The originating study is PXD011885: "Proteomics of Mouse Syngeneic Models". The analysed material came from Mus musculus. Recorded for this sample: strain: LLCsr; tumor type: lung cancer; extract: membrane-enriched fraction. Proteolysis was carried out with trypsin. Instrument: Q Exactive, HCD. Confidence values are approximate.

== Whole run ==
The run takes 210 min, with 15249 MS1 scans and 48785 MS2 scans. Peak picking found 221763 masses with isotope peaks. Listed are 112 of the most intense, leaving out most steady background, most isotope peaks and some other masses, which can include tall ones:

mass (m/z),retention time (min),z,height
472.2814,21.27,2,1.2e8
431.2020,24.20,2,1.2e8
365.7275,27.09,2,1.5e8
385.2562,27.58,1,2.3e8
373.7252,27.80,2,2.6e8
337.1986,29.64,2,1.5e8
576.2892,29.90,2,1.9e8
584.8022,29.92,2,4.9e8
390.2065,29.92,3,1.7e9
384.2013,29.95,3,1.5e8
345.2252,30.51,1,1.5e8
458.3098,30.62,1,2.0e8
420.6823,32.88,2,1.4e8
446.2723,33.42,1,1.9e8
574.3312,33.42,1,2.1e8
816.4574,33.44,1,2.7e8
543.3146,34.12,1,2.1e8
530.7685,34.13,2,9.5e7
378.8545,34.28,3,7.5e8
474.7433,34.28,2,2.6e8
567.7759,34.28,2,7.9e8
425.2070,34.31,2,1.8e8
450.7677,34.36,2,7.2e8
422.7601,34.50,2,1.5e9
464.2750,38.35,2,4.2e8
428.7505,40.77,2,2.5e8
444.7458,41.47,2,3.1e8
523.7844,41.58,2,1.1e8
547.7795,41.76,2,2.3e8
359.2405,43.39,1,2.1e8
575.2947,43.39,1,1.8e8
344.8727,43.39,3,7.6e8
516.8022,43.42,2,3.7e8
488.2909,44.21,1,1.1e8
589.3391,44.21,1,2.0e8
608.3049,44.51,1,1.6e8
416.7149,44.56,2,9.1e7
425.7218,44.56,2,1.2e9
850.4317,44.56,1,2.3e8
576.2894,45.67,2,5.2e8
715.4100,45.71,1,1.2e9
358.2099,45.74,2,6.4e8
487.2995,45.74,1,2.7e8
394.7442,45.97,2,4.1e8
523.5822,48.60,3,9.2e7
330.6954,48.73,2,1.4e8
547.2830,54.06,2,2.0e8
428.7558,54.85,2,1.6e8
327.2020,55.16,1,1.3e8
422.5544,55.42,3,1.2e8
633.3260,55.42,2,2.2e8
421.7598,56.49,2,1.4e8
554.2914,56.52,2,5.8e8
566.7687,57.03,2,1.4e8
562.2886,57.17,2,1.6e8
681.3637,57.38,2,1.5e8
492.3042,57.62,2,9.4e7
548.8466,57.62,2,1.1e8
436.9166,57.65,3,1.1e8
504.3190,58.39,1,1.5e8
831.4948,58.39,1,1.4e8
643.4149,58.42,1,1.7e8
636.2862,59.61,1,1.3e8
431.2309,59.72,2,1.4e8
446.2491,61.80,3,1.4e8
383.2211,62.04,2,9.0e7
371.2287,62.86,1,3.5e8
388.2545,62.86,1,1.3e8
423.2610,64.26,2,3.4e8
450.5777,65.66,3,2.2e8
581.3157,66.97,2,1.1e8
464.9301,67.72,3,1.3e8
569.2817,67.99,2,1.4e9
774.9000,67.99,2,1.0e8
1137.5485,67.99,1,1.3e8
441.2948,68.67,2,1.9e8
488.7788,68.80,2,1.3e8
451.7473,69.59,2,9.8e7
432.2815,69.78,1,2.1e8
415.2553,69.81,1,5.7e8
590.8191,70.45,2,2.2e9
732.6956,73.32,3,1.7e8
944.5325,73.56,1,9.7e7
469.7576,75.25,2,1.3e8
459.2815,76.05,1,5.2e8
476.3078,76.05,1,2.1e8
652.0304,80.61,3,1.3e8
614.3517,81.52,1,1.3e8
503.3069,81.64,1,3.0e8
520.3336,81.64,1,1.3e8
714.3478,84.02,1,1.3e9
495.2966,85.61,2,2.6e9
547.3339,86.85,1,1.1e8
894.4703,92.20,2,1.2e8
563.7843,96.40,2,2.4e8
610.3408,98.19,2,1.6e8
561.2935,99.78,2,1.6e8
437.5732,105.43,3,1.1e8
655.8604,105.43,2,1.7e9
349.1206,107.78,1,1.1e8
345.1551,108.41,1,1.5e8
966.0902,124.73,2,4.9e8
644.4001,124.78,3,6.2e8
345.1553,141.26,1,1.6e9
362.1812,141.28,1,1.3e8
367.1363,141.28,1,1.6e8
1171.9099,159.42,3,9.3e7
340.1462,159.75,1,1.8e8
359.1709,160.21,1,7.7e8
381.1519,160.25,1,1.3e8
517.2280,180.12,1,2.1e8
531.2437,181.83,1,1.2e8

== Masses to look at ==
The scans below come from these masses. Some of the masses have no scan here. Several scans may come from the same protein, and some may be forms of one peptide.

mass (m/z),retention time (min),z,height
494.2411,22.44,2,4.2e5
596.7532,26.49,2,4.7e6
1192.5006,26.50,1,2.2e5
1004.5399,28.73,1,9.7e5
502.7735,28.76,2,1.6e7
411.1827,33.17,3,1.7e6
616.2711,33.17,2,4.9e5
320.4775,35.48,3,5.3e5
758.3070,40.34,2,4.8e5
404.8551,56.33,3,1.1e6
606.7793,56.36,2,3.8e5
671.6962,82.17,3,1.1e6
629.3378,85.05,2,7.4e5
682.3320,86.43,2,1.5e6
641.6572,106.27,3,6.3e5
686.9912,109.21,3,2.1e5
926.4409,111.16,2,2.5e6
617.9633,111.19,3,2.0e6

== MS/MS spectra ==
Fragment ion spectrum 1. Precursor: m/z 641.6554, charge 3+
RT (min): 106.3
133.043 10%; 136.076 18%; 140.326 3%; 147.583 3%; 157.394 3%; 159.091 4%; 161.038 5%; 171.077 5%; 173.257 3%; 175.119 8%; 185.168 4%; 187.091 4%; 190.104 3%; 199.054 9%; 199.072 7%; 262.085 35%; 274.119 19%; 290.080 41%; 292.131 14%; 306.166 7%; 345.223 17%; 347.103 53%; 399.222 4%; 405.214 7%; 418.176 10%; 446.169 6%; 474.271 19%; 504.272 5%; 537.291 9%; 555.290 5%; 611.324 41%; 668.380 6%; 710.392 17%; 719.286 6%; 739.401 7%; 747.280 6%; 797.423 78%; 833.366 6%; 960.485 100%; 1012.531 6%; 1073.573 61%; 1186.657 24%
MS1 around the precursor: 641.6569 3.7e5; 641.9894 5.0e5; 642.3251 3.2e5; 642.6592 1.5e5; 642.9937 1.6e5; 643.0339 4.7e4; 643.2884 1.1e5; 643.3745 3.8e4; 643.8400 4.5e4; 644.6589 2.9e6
Proposed sequence: C(cam)EGVGSFLLYSVHEGIR, 99%
Source protein: Prolow-density lipoprotein receptor-related protein 1 (Lrp1, Q91ZX7)
Fragment matches:
175.119,y1
345.223,y3
474.271,y4
611.324,y5
306.166,y5(2+)
710.392,y6
797.423,y7
399.222,y7(2+)
960.485,y8
1073.573,y9
537.291,y9(2+)
1186.657,y10
739.401,y13(2+)
290.080,b2
347.103,b3
446.169,b4
719.286,b7-H2O
133.043,a1
262.085,a2
418.176,a4
274.119,internal GSF-H2O
292.131,internal GSF
405.214,internal GSFL
136.076,immonium Y

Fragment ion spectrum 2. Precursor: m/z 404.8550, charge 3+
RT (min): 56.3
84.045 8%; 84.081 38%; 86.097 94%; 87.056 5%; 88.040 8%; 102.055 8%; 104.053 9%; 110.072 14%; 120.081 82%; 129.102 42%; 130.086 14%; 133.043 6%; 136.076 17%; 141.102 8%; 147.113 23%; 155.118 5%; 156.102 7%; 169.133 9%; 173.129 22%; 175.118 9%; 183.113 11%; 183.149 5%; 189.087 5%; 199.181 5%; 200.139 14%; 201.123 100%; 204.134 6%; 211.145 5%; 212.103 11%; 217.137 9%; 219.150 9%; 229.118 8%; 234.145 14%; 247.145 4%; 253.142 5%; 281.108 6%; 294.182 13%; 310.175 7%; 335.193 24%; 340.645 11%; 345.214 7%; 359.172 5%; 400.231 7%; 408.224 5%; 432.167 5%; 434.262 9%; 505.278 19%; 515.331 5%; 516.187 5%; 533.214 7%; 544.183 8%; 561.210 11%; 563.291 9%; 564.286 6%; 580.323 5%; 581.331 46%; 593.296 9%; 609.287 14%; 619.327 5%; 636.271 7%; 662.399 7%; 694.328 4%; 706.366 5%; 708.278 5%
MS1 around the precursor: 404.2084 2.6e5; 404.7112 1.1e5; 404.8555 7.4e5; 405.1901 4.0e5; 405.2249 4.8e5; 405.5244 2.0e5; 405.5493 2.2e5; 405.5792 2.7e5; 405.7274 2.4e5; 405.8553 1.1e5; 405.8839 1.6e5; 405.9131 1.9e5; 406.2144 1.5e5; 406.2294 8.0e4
Proposed sequence: C(cam)DREFPNFK, 99%
Source protein: Replication protein A 70 kDa DNA-binding subunit (Rpa1, Q8VEE4)
Fragment matches:
147.113,y1
294.182,y2
408.224,y3
505.278,y4
253.142,y4(2+)
432.167,b3
561.210,b4
281.108,b4(2+)
708.278,b5
129.102,y1-H2O
130.086,y1-NH3
544.183,b4-NH3
133.043,a1
533.214,a4
359.172,internal FPN
84.045,immonium E-H2O
84.081,immonium K-NH3
87.056,immonium N
88.040,immonium D
102.055,immonium E
120.081,immonium F

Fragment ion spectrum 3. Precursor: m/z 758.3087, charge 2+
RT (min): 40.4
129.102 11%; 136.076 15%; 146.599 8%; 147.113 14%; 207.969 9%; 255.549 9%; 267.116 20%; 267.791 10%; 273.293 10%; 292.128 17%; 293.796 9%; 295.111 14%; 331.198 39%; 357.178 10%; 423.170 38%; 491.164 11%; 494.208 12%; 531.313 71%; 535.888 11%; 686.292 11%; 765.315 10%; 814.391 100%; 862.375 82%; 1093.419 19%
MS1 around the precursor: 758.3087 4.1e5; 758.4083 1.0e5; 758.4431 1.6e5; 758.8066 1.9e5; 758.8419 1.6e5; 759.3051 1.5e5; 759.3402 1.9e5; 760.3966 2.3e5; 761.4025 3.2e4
Proposed sequence: MYQAC(cam)PTQDC(cam)NK, 99%
Source protein: Replication protein A 70 kDa DNA-binding subunit (Rpa1, Q8VEE4)
Fragment matches:
147.113,y1
765.315,y6
862.375,y7
295.111,b2
423.170,b3
494.208,b4
129.102,y1-H2O
267.116,a2
292.128,internal YQ
136.076,immonium Y

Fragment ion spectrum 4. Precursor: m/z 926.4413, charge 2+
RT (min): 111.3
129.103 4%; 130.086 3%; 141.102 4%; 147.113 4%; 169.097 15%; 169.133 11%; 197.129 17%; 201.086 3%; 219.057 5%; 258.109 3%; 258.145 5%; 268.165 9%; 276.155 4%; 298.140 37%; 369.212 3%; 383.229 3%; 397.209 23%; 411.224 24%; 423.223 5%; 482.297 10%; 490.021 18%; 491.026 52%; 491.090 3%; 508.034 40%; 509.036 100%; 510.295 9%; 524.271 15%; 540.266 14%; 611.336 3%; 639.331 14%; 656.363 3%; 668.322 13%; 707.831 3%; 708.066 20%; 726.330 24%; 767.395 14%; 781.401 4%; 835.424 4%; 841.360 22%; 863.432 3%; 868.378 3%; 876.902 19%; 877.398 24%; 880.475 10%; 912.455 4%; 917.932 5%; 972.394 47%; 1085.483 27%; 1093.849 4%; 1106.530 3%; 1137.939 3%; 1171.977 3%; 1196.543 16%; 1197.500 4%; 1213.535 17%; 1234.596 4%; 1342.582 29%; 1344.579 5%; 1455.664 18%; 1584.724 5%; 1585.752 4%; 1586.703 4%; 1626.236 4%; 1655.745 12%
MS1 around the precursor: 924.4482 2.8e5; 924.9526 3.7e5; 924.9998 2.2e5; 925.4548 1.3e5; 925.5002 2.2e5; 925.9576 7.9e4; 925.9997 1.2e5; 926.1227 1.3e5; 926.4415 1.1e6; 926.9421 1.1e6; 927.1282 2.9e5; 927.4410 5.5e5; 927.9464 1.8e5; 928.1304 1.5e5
Proposed sequence: VPAELEQIMDSDTFEK, 99%
Source protein: CAAX prenyl protease 1 homolog (Zmpste24, Q80W54)
Fragment matches:
147.113,y1
276.155,y2
423.223,y3
524.271,y4
726.330,y6
841.360,y7
972.394,y8
1085.483,y9
1213.535,y10
1342.582,y11
1455.664,y12
1584.724,y13
1655.745,y14
876.902,y15(2+)
197.129,b2
268.165,b3
397.209,b4
510.295,b5
639.331,b6
767.395,b7
880.475,b8
129.103,y1-H2O
130.086,y1-NH3
258.145,y2-H2O
1196.543,b11-NH3
169.133,a2
369.212,a4
482.297,a5
611.336,a6
917.932,precursor-NH3(2+)
141.102,internal PA-CO
169.097,internal PA
201.086,internal AE
258.109,internal EQ
298.140,internal PAE
411.224,internal PAEL
540.266,internal PAELE
668.322,internal PAELEQ
877.398,y15(2+)+i

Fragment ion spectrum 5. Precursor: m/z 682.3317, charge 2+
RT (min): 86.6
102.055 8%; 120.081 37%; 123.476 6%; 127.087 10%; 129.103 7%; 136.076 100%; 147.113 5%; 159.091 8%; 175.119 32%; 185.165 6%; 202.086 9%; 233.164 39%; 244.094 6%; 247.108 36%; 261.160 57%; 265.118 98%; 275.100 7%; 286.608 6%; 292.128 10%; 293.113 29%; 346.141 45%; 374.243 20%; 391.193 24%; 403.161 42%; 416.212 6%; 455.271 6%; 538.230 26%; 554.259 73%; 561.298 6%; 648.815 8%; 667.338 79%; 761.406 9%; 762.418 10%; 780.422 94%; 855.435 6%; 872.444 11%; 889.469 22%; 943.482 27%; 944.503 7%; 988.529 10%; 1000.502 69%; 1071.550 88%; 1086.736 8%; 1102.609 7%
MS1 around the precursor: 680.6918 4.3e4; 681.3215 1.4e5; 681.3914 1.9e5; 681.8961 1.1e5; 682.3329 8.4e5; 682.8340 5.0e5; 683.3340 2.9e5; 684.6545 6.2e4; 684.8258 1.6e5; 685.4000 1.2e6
Proposed sequence: EYAGYLLYSER, 99%
Source protein: Prolow-density lipoprotein receptor-related protein 1 (Lrp1, Q91ZX7)
Fragment matches:
175.119,y1
391.193,y3
554.259,y4
667.338,y5
780.422,y6
943.482,y7
1000.502,y8
1071.550,y9
293.113,b2
762.418,y6-H2O
275.100,b2-H2O
346.141,b3-H2O
403.161,b4-H2O
102.055,a1
265.118,a2
292.128,internal YAG
136.076,immonium Y

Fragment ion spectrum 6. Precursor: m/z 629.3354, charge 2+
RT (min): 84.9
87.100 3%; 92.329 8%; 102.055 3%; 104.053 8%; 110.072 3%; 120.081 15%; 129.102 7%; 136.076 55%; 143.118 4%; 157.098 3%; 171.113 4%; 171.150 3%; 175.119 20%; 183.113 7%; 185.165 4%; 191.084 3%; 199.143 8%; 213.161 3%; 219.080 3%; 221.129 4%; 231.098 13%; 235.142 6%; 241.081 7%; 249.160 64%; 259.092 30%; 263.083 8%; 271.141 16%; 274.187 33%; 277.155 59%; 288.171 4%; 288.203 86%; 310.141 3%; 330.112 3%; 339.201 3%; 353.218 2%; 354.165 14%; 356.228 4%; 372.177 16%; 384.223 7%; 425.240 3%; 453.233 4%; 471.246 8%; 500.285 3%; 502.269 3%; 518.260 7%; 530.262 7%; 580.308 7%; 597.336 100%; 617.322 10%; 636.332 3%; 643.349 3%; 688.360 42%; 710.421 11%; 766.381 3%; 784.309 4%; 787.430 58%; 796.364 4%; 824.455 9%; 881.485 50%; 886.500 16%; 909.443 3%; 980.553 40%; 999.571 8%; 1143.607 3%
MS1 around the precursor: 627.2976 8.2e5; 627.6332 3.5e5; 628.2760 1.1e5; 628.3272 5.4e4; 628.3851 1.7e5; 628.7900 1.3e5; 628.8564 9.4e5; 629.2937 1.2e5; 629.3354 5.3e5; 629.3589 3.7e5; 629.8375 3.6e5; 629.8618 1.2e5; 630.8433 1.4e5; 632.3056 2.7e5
Proposed sequence: EELVVAVEDVR, 90%
Source protein: Catenin alpha-1 (Ctnna1, P26231)
Fragment matches:
175.119,y1
274.187,y2
518.260,y4
617.322,y5
688.360,y6
787.430,y7
886.500,y8
999.571,y9
259.092,b2
372.177,b3
471.246,b4
241.081,b2-H2O
354.165,b3-H2O
453.233,b4-H2O
102.055,a1
231.098,a2
Further peaks fit a co-eluting peptide: IYVGNLPPDIR, 2+, precursor 628.85. Ions: b2 277.155, y2 288.203, y4 500.285, y5 597.336, y6 710.421, y8 881.485, y9 980.553, y10 1143.607

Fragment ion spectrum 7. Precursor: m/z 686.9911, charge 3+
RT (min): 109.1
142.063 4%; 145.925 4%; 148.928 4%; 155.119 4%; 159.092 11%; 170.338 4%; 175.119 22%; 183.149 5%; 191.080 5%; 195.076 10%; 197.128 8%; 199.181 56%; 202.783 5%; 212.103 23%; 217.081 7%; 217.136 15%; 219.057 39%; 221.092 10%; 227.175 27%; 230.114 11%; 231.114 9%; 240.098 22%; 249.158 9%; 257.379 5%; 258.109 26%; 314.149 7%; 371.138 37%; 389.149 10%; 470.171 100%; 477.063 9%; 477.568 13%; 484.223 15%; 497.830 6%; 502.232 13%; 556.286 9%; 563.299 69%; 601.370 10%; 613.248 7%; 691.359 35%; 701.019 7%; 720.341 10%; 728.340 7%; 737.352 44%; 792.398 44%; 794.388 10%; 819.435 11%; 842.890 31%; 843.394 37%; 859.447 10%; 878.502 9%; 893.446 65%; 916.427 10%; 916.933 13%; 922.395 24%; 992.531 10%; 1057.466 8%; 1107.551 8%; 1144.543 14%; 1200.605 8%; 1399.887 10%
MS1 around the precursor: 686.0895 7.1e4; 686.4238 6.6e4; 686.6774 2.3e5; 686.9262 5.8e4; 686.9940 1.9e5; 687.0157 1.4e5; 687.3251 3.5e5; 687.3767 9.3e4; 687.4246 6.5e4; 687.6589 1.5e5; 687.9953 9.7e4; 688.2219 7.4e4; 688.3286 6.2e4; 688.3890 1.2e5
Proposed sequence: EQMIYWTDVTTQGSMIR, 99%
Source protein: Prolow-density lipoprotein receptor-related protein 1 (Lrp1, Q91ZX7)
Fragment matches:
175.119,y1
563.299,y5
691.359,y6
792.398,y7
893.446,y8
992.531,y9
1107.551,y10
258.109,b2
389.149,b3
502.232,b4
240.098,b2-H2O
371.138,b3-H2O
484.223,b4-H2O
230.114,a2
159.092,immonium W

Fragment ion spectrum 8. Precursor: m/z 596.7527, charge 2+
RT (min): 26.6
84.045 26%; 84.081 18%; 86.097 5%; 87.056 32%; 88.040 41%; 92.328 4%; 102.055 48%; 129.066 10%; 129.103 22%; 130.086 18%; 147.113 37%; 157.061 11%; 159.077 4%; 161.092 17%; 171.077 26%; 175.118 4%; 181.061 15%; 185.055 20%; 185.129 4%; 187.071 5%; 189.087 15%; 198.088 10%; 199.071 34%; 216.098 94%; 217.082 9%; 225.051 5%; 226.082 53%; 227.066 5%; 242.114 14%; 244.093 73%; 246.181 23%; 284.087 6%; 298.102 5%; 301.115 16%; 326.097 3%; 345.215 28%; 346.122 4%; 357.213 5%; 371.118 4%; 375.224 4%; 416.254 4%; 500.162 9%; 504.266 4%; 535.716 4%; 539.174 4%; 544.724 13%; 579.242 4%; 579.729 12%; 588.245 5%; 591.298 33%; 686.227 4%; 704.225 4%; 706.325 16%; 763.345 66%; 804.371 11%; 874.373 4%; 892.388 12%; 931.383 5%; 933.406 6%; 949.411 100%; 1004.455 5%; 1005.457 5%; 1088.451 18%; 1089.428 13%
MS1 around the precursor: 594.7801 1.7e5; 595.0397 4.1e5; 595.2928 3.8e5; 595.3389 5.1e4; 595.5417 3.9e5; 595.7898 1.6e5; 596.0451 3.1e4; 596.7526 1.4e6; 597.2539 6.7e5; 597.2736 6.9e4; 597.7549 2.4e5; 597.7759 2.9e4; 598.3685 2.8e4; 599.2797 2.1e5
Proposed sequence: NEGEGDSEEVK, 99%
Source protein: CAAX prenyl protease 1 homolog (Zmpste24, Q80W54)
Fragment matches:
147.113,y1
246.181,y2
375.224,y3
504.266,y4
591.298,y5
706.325,y6
763.345,y7
892.388,y8
949.411,y9
244.093,b2
301.115,b3
129.103,y1-H2O
130.086,y1-NH3
357.213,y3-H2O
874.373,y8-H2O
226.082,b2-H2O
227.066,b2-NH3
284.087,b3-NH3
87.056,a1
216.098,a2
159.077,internal EG-CO
187.071,internal EG
199.071,internal SE-H2O
217.082,internal SE
346.122,internal SEE
84.045,immonium E-H2O
84.081,immonium K-NH3
88.040,immonium D
102.055,immonium E
Further peaks fit a co-eluting peptide: TSAEDSDAAPTK, 2+, precursor 596.78. Ions: b2 189.087, y3 345.215, y4 416.254, y8 804.371, y10 1004.455

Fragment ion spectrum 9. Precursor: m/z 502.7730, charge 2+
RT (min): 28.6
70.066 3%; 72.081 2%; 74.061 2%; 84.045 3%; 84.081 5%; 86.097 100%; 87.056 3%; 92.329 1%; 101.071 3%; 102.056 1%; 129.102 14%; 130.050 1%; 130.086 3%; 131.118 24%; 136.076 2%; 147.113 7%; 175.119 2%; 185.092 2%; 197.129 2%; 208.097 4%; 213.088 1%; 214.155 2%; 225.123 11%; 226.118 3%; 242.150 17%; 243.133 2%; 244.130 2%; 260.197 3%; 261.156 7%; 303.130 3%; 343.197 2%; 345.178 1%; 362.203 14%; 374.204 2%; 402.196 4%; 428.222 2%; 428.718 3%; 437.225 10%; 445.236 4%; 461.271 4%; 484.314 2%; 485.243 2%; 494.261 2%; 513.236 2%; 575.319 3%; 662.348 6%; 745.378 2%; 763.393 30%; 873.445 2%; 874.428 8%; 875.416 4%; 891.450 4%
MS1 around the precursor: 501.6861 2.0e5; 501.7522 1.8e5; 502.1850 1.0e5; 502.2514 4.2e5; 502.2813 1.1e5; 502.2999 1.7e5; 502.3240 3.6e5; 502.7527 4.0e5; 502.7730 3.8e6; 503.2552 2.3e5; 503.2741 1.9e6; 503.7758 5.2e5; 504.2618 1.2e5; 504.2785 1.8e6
Proposed sequence: IQTSNVTNK, 99%
Source protein: RNA-binding protein Raly (Raly, Q64012)
Fragment matches:
147.113,y1
261.156,y2
362.203,y3
461.271,y4
575.319,y5
662.348,y6
763.393,y7
891.450,y8
242.150,b2
343.197,b3
129.102,y1-H2O
130.086,y1-NH3
244.130,y2-NH3
345.178,y3-NH3
745.378,y7-H2O
873.445,y8-H2O
874.428,y8-NH3
437.225,y8-H2O(2+)
225.123,b2-NH3
214.155,a2
494.261,precursor-NH3(2+)
303.130,internal TSN
402.196,internal TSNV
72.081,immonium V
74.061,immonium T
84.045,immonium Q-NH3
84.081,immonium K-NH3
86.097,immonium L/I
87.056,immonium N
101.071,immonium Q

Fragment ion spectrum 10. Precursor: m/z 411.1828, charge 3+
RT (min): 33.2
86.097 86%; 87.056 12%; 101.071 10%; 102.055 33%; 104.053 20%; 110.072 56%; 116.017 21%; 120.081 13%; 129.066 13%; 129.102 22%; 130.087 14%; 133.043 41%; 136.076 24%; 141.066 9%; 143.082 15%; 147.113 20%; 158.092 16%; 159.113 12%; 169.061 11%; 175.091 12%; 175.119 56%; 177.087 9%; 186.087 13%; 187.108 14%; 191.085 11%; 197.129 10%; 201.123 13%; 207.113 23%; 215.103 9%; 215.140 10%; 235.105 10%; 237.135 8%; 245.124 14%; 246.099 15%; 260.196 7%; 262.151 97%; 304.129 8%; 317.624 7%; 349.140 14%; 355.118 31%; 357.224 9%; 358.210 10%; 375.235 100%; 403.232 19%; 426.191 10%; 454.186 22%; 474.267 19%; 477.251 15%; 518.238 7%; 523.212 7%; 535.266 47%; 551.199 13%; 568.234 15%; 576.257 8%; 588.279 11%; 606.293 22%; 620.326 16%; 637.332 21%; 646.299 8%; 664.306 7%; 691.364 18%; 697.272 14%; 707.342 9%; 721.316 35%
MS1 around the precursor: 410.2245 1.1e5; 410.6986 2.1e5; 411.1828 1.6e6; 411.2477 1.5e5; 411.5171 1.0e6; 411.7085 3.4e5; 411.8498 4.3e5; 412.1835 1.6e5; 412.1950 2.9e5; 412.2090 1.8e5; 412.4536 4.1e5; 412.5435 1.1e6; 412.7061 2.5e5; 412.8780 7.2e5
Proposed sequence: GC(cam)HVNEC(cam)LSR, 99%
Source protein: Prolow-density lipoprotein receptor-related protein 1 (Lrp1, Q91ZX7)
Fragment matches:
175.119,y1
262.151,y2
375.235,y3
535.266,y4
664.306,y5
355.118,b3
454.186,b4
568.234,b5
697.272,b6
349.140,b6(2+)
158.092,y1-NH3
245.124,y2-NH3
357.224,y3-H2O
358.210,y3-NH3
518.238,y4-NH3
646.299,y5-H2O
551.199,b5-NH3
426.191,a4
201.123,internal LS
237.135,internal HV
86.097,immonium L/I
87.056,immonium N
102.055,immonium E
110.072,immonium H
133.043,immonium C(cam)

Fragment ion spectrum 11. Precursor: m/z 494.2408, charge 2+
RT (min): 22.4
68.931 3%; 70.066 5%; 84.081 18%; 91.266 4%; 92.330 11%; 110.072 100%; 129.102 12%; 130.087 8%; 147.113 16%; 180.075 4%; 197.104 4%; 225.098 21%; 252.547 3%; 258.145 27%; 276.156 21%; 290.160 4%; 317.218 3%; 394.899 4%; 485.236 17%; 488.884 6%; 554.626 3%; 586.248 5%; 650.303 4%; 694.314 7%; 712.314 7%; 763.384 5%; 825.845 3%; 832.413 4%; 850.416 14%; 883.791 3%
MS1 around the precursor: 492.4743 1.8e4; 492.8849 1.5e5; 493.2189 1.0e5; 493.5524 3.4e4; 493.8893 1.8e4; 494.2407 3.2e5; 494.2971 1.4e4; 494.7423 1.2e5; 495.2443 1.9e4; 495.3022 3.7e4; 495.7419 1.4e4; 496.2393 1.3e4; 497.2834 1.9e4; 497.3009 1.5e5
Proposed sequence: HSLASTDEK, 99%
Source protein: Prolow-density lipoprotein receptor-related protein 1 (Lrp1, Q91ZX7)
Fragment matches:
147.113,y1
276.156,y2
650.303,y6
763.384,y7
850.416,y8
225.098,b2
129.102,y1-H2O
130.087,y1-NH3
258.145,y2-H2O
832.413,y8-H2O
694.314,b7-H2O
197.104,a2
485.236,precursor-H2O(2+)
84.081,immonium K-NH3
110.072,immonium H

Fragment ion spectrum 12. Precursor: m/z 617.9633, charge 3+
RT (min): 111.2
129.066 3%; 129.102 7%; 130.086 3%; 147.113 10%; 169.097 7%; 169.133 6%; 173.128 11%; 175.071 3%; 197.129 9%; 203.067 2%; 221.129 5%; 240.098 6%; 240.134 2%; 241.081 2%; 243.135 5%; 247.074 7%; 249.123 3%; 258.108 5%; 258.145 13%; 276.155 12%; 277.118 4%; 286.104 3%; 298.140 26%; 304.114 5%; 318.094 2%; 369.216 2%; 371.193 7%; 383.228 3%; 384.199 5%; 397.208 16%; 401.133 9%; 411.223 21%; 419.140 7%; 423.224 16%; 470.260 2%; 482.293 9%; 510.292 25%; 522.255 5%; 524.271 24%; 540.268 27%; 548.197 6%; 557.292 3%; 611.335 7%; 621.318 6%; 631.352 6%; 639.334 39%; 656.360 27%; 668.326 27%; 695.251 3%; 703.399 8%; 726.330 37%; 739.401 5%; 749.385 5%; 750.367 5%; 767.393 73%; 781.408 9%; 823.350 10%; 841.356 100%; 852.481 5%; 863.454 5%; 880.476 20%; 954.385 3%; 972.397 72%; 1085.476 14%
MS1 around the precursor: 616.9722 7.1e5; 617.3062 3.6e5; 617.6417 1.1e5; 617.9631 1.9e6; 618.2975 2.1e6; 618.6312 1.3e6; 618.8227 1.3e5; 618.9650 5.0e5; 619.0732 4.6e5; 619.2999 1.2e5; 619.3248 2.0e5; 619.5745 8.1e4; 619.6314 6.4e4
Same neutral mass as scan 4, in a different charge state and at about the same time. Shared peaks include scan 4's y1, y2, y3, y4, y6, y7, y8 and y9.
Proposed sequence: VPAELEQIMDSDTFEK, 98%
Source protein: CAAX prenyl protease 1 homolog (Zmpste24, Q80W54)
Fragment matches:
147.113,y1
276.155,y2
423.224,y3
524.271,y4
726.330,y6
841.356,y7
972.397,y8
1085.476,y9
197.129,b2
397.208,b4
510.292,b5
639.334,b6
767.393,b7
880.476,b8
129.102,y1-H2O
130.086,y1-NH3
258.145,y2-H2O
823.350,y7-H2O
954.385,y8-H2O
621.318,b6-H2O
749.385,b7-H2O
750.367,b7-NH3
863.454,b8-NH3
169.133,a2
369.216,a4
482.293,a5
611.335,a6
739.401,a7
852.481,a8
169.097,internal PA
175.071,internal DS-CO
203.067,internal DS
221.129,internal TF-CO
240.098,internal EQ-H2O
243.135,internal EL
247.074,internal MD
249.123,internal TF
258.108,internal EQ
277.118,internal FE
286.104,internal SDT-H2O
298.140,internal PAE
304.114,internal SDT
318.094,internal DSD
371.193,internal LEQ
411.223,internal PAEL
419.140,internal DSDT
540.268,internal PAELE
668.326,internal PAELEQ

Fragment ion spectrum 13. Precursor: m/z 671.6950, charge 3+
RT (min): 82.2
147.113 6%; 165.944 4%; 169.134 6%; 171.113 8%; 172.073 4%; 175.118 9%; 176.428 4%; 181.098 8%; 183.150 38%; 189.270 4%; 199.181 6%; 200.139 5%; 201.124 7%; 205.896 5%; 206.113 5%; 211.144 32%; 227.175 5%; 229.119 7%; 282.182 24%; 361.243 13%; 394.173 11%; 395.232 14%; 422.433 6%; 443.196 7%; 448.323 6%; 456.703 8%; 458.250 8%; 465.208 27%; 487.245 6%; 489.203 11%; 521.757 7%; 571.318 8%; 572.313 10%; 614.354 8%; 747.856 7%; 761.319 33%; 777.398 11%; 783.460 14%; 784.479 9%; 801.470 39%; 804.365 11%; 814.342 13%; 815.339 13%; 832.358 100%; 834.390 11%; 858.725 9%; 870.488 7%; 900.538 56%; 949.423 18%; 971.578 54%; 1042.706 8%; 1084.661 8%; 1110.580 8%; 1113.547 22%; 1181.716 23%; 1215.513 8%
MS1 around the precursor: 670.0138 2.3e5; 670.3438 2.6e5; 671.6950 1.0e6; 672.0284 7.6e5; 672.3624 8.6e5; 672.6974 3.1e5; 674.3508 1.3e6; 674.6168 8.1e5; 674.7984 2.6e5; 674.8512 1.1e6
Proposed sequence: TSHYTNGAPLAVEPTLTIK, 99%
Source protein: Isoform B0 of Neuropilin-2 (Nrp2, O35375-5)
Fragment matches:
147.113,y1
361.243,y3
801.470,y7
900.538,y8
971.578,y9
1084.661,y10
1181.716,y11
489.203,b4
761.319,b7
832.358,b8
465.208,b9(2+)
521.757,b10(2+)
1113.547,b11
783.460,y7-H2O
814.342,b8-H2O
815.339,b8-NH3
456.703,b9-NH3(2+)
804.365,a8
171.113,internal AV
172.073,internal NG
183.150,internal PL-CO
201.124,internal VE-CO
211.144,internal PL
229.119,internal VE
282.182,internal APL

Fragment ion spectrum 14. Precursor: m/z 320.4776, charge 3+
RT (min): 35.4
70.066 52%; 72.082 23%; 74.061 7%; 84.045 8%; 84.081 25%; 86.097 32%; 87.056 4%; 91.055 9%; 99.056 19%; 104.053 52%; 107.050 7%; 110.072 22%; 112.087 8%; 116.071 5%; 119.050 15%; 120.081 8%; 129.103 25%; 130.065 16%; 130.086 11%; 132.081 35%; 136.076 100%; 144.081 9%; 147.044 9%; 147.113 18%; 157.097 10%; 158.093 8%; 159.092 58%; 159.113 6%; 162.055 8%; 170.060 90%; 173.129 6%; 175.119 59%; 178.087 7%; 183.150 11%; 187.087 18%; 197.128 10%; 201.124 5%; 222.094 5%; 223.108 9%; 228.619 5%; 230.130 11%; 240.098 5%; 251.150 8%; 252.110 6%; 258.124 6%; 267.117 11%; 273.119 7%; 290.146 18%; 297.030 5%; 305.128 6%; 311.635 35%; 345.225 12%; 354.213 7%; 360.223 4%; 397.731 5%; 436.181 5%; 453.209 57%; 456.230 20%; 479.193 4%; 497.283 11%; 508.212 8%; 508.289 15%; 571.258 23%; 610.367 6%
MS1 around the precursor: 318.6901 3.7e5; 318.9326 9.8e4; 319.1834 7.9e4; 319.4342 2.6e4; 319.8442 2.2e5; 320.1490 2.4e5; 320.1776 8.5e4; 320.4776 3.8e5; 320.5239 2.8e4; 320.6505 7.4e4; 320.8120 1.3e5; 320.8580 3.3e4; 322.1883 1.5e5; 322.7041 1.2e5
Proposed sequence: AWMDGSHR, 98%
Source protein: Prolow-density lipoprotein receptor-related protein 1 (Lrp1, Q91ZX7)
Fragment matches:
175.119,y1
456.230,y4
228.619,y4(2+)
571.258,y5
258.124,b2
158.093,y1-NH3
436.181,y7-NH3(2+)
230.130,a2
104.053,immonium M
110.072,immonium H
112.087,immonium R-NH3
159.092,immonium W

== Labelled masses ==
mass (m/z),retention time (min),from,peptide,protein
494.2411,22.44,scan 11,HSLASTDEK,Lrp1
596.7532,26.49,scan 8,NEGEGDSEEVK,Zmpste24
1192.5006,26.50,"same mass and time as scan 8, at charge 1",NEGEGDSEEVK,Zmpste24
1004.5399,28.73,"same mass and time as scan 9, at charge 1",IQTSNVTNK,Raly
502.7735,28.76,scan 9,IQTSNVTNK,Raly
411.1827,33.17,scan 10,GC(cam)HVNEC(cam)LSR,Lrp1
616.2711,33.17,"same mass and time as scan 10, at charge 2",GC(cam)HVNEC(cam)LSR,Lrp1
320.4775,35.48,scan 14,AWMDGSHR,Lrp1
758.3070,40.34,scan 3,MYQAC(cam)PTQDC(cam)NK,Rpa1
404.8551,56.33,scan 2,C(cam)DREFPNFK,Rpa1
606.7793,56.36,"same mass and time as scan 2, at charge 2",C(cam)DREFPNFK,Rpa1
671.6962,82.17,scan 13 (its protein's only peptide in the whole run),TSHYTNGAPLAVEPTLTIK,Nrp2 (rests on one peptide)
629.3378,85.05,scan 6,EELVVAVEDVR,Ctnna1
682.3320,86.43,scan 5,EYAGYLLYSER,Lrp1
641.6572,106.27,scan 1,C(cam)EGVGSFLLYSVHEGIR,Lrp1
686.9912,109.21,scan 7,EQMIYWTDVTTQGSMIR,Lrp1
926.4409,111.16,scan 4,VPAELEQIMDSDTFEK,Zmpste24
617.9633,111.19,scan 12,VPAELEQIMDSDTFEK,Zmpste24

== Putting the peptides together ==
- Scans 1, 5, 7, 10, 11 and 14: 6 peptides of Prolow-density lipoprotein receptor-related protein 1 (Lrp1, Q91ZX7). These scans cover residues 683-690, 1887-1903, 2197-2207, 2939-2948, 3069-3085 and 4520-4528 of its 4545 residues.
- Scans 2 and 3: 2 peptides of Replication protein A 70 kDa DNA-binding subunit (Rpa1, Q8VEE4). These scans cover residues 486-497 and 512-520 of its 623 residues.
- Scans 4, 8 and 12: 2 peptides of CAAX prenyl protease 1 homolog (Zmpste24, Q80W54). These scans cover residues 51-66 and 304-314 of its 475 residues.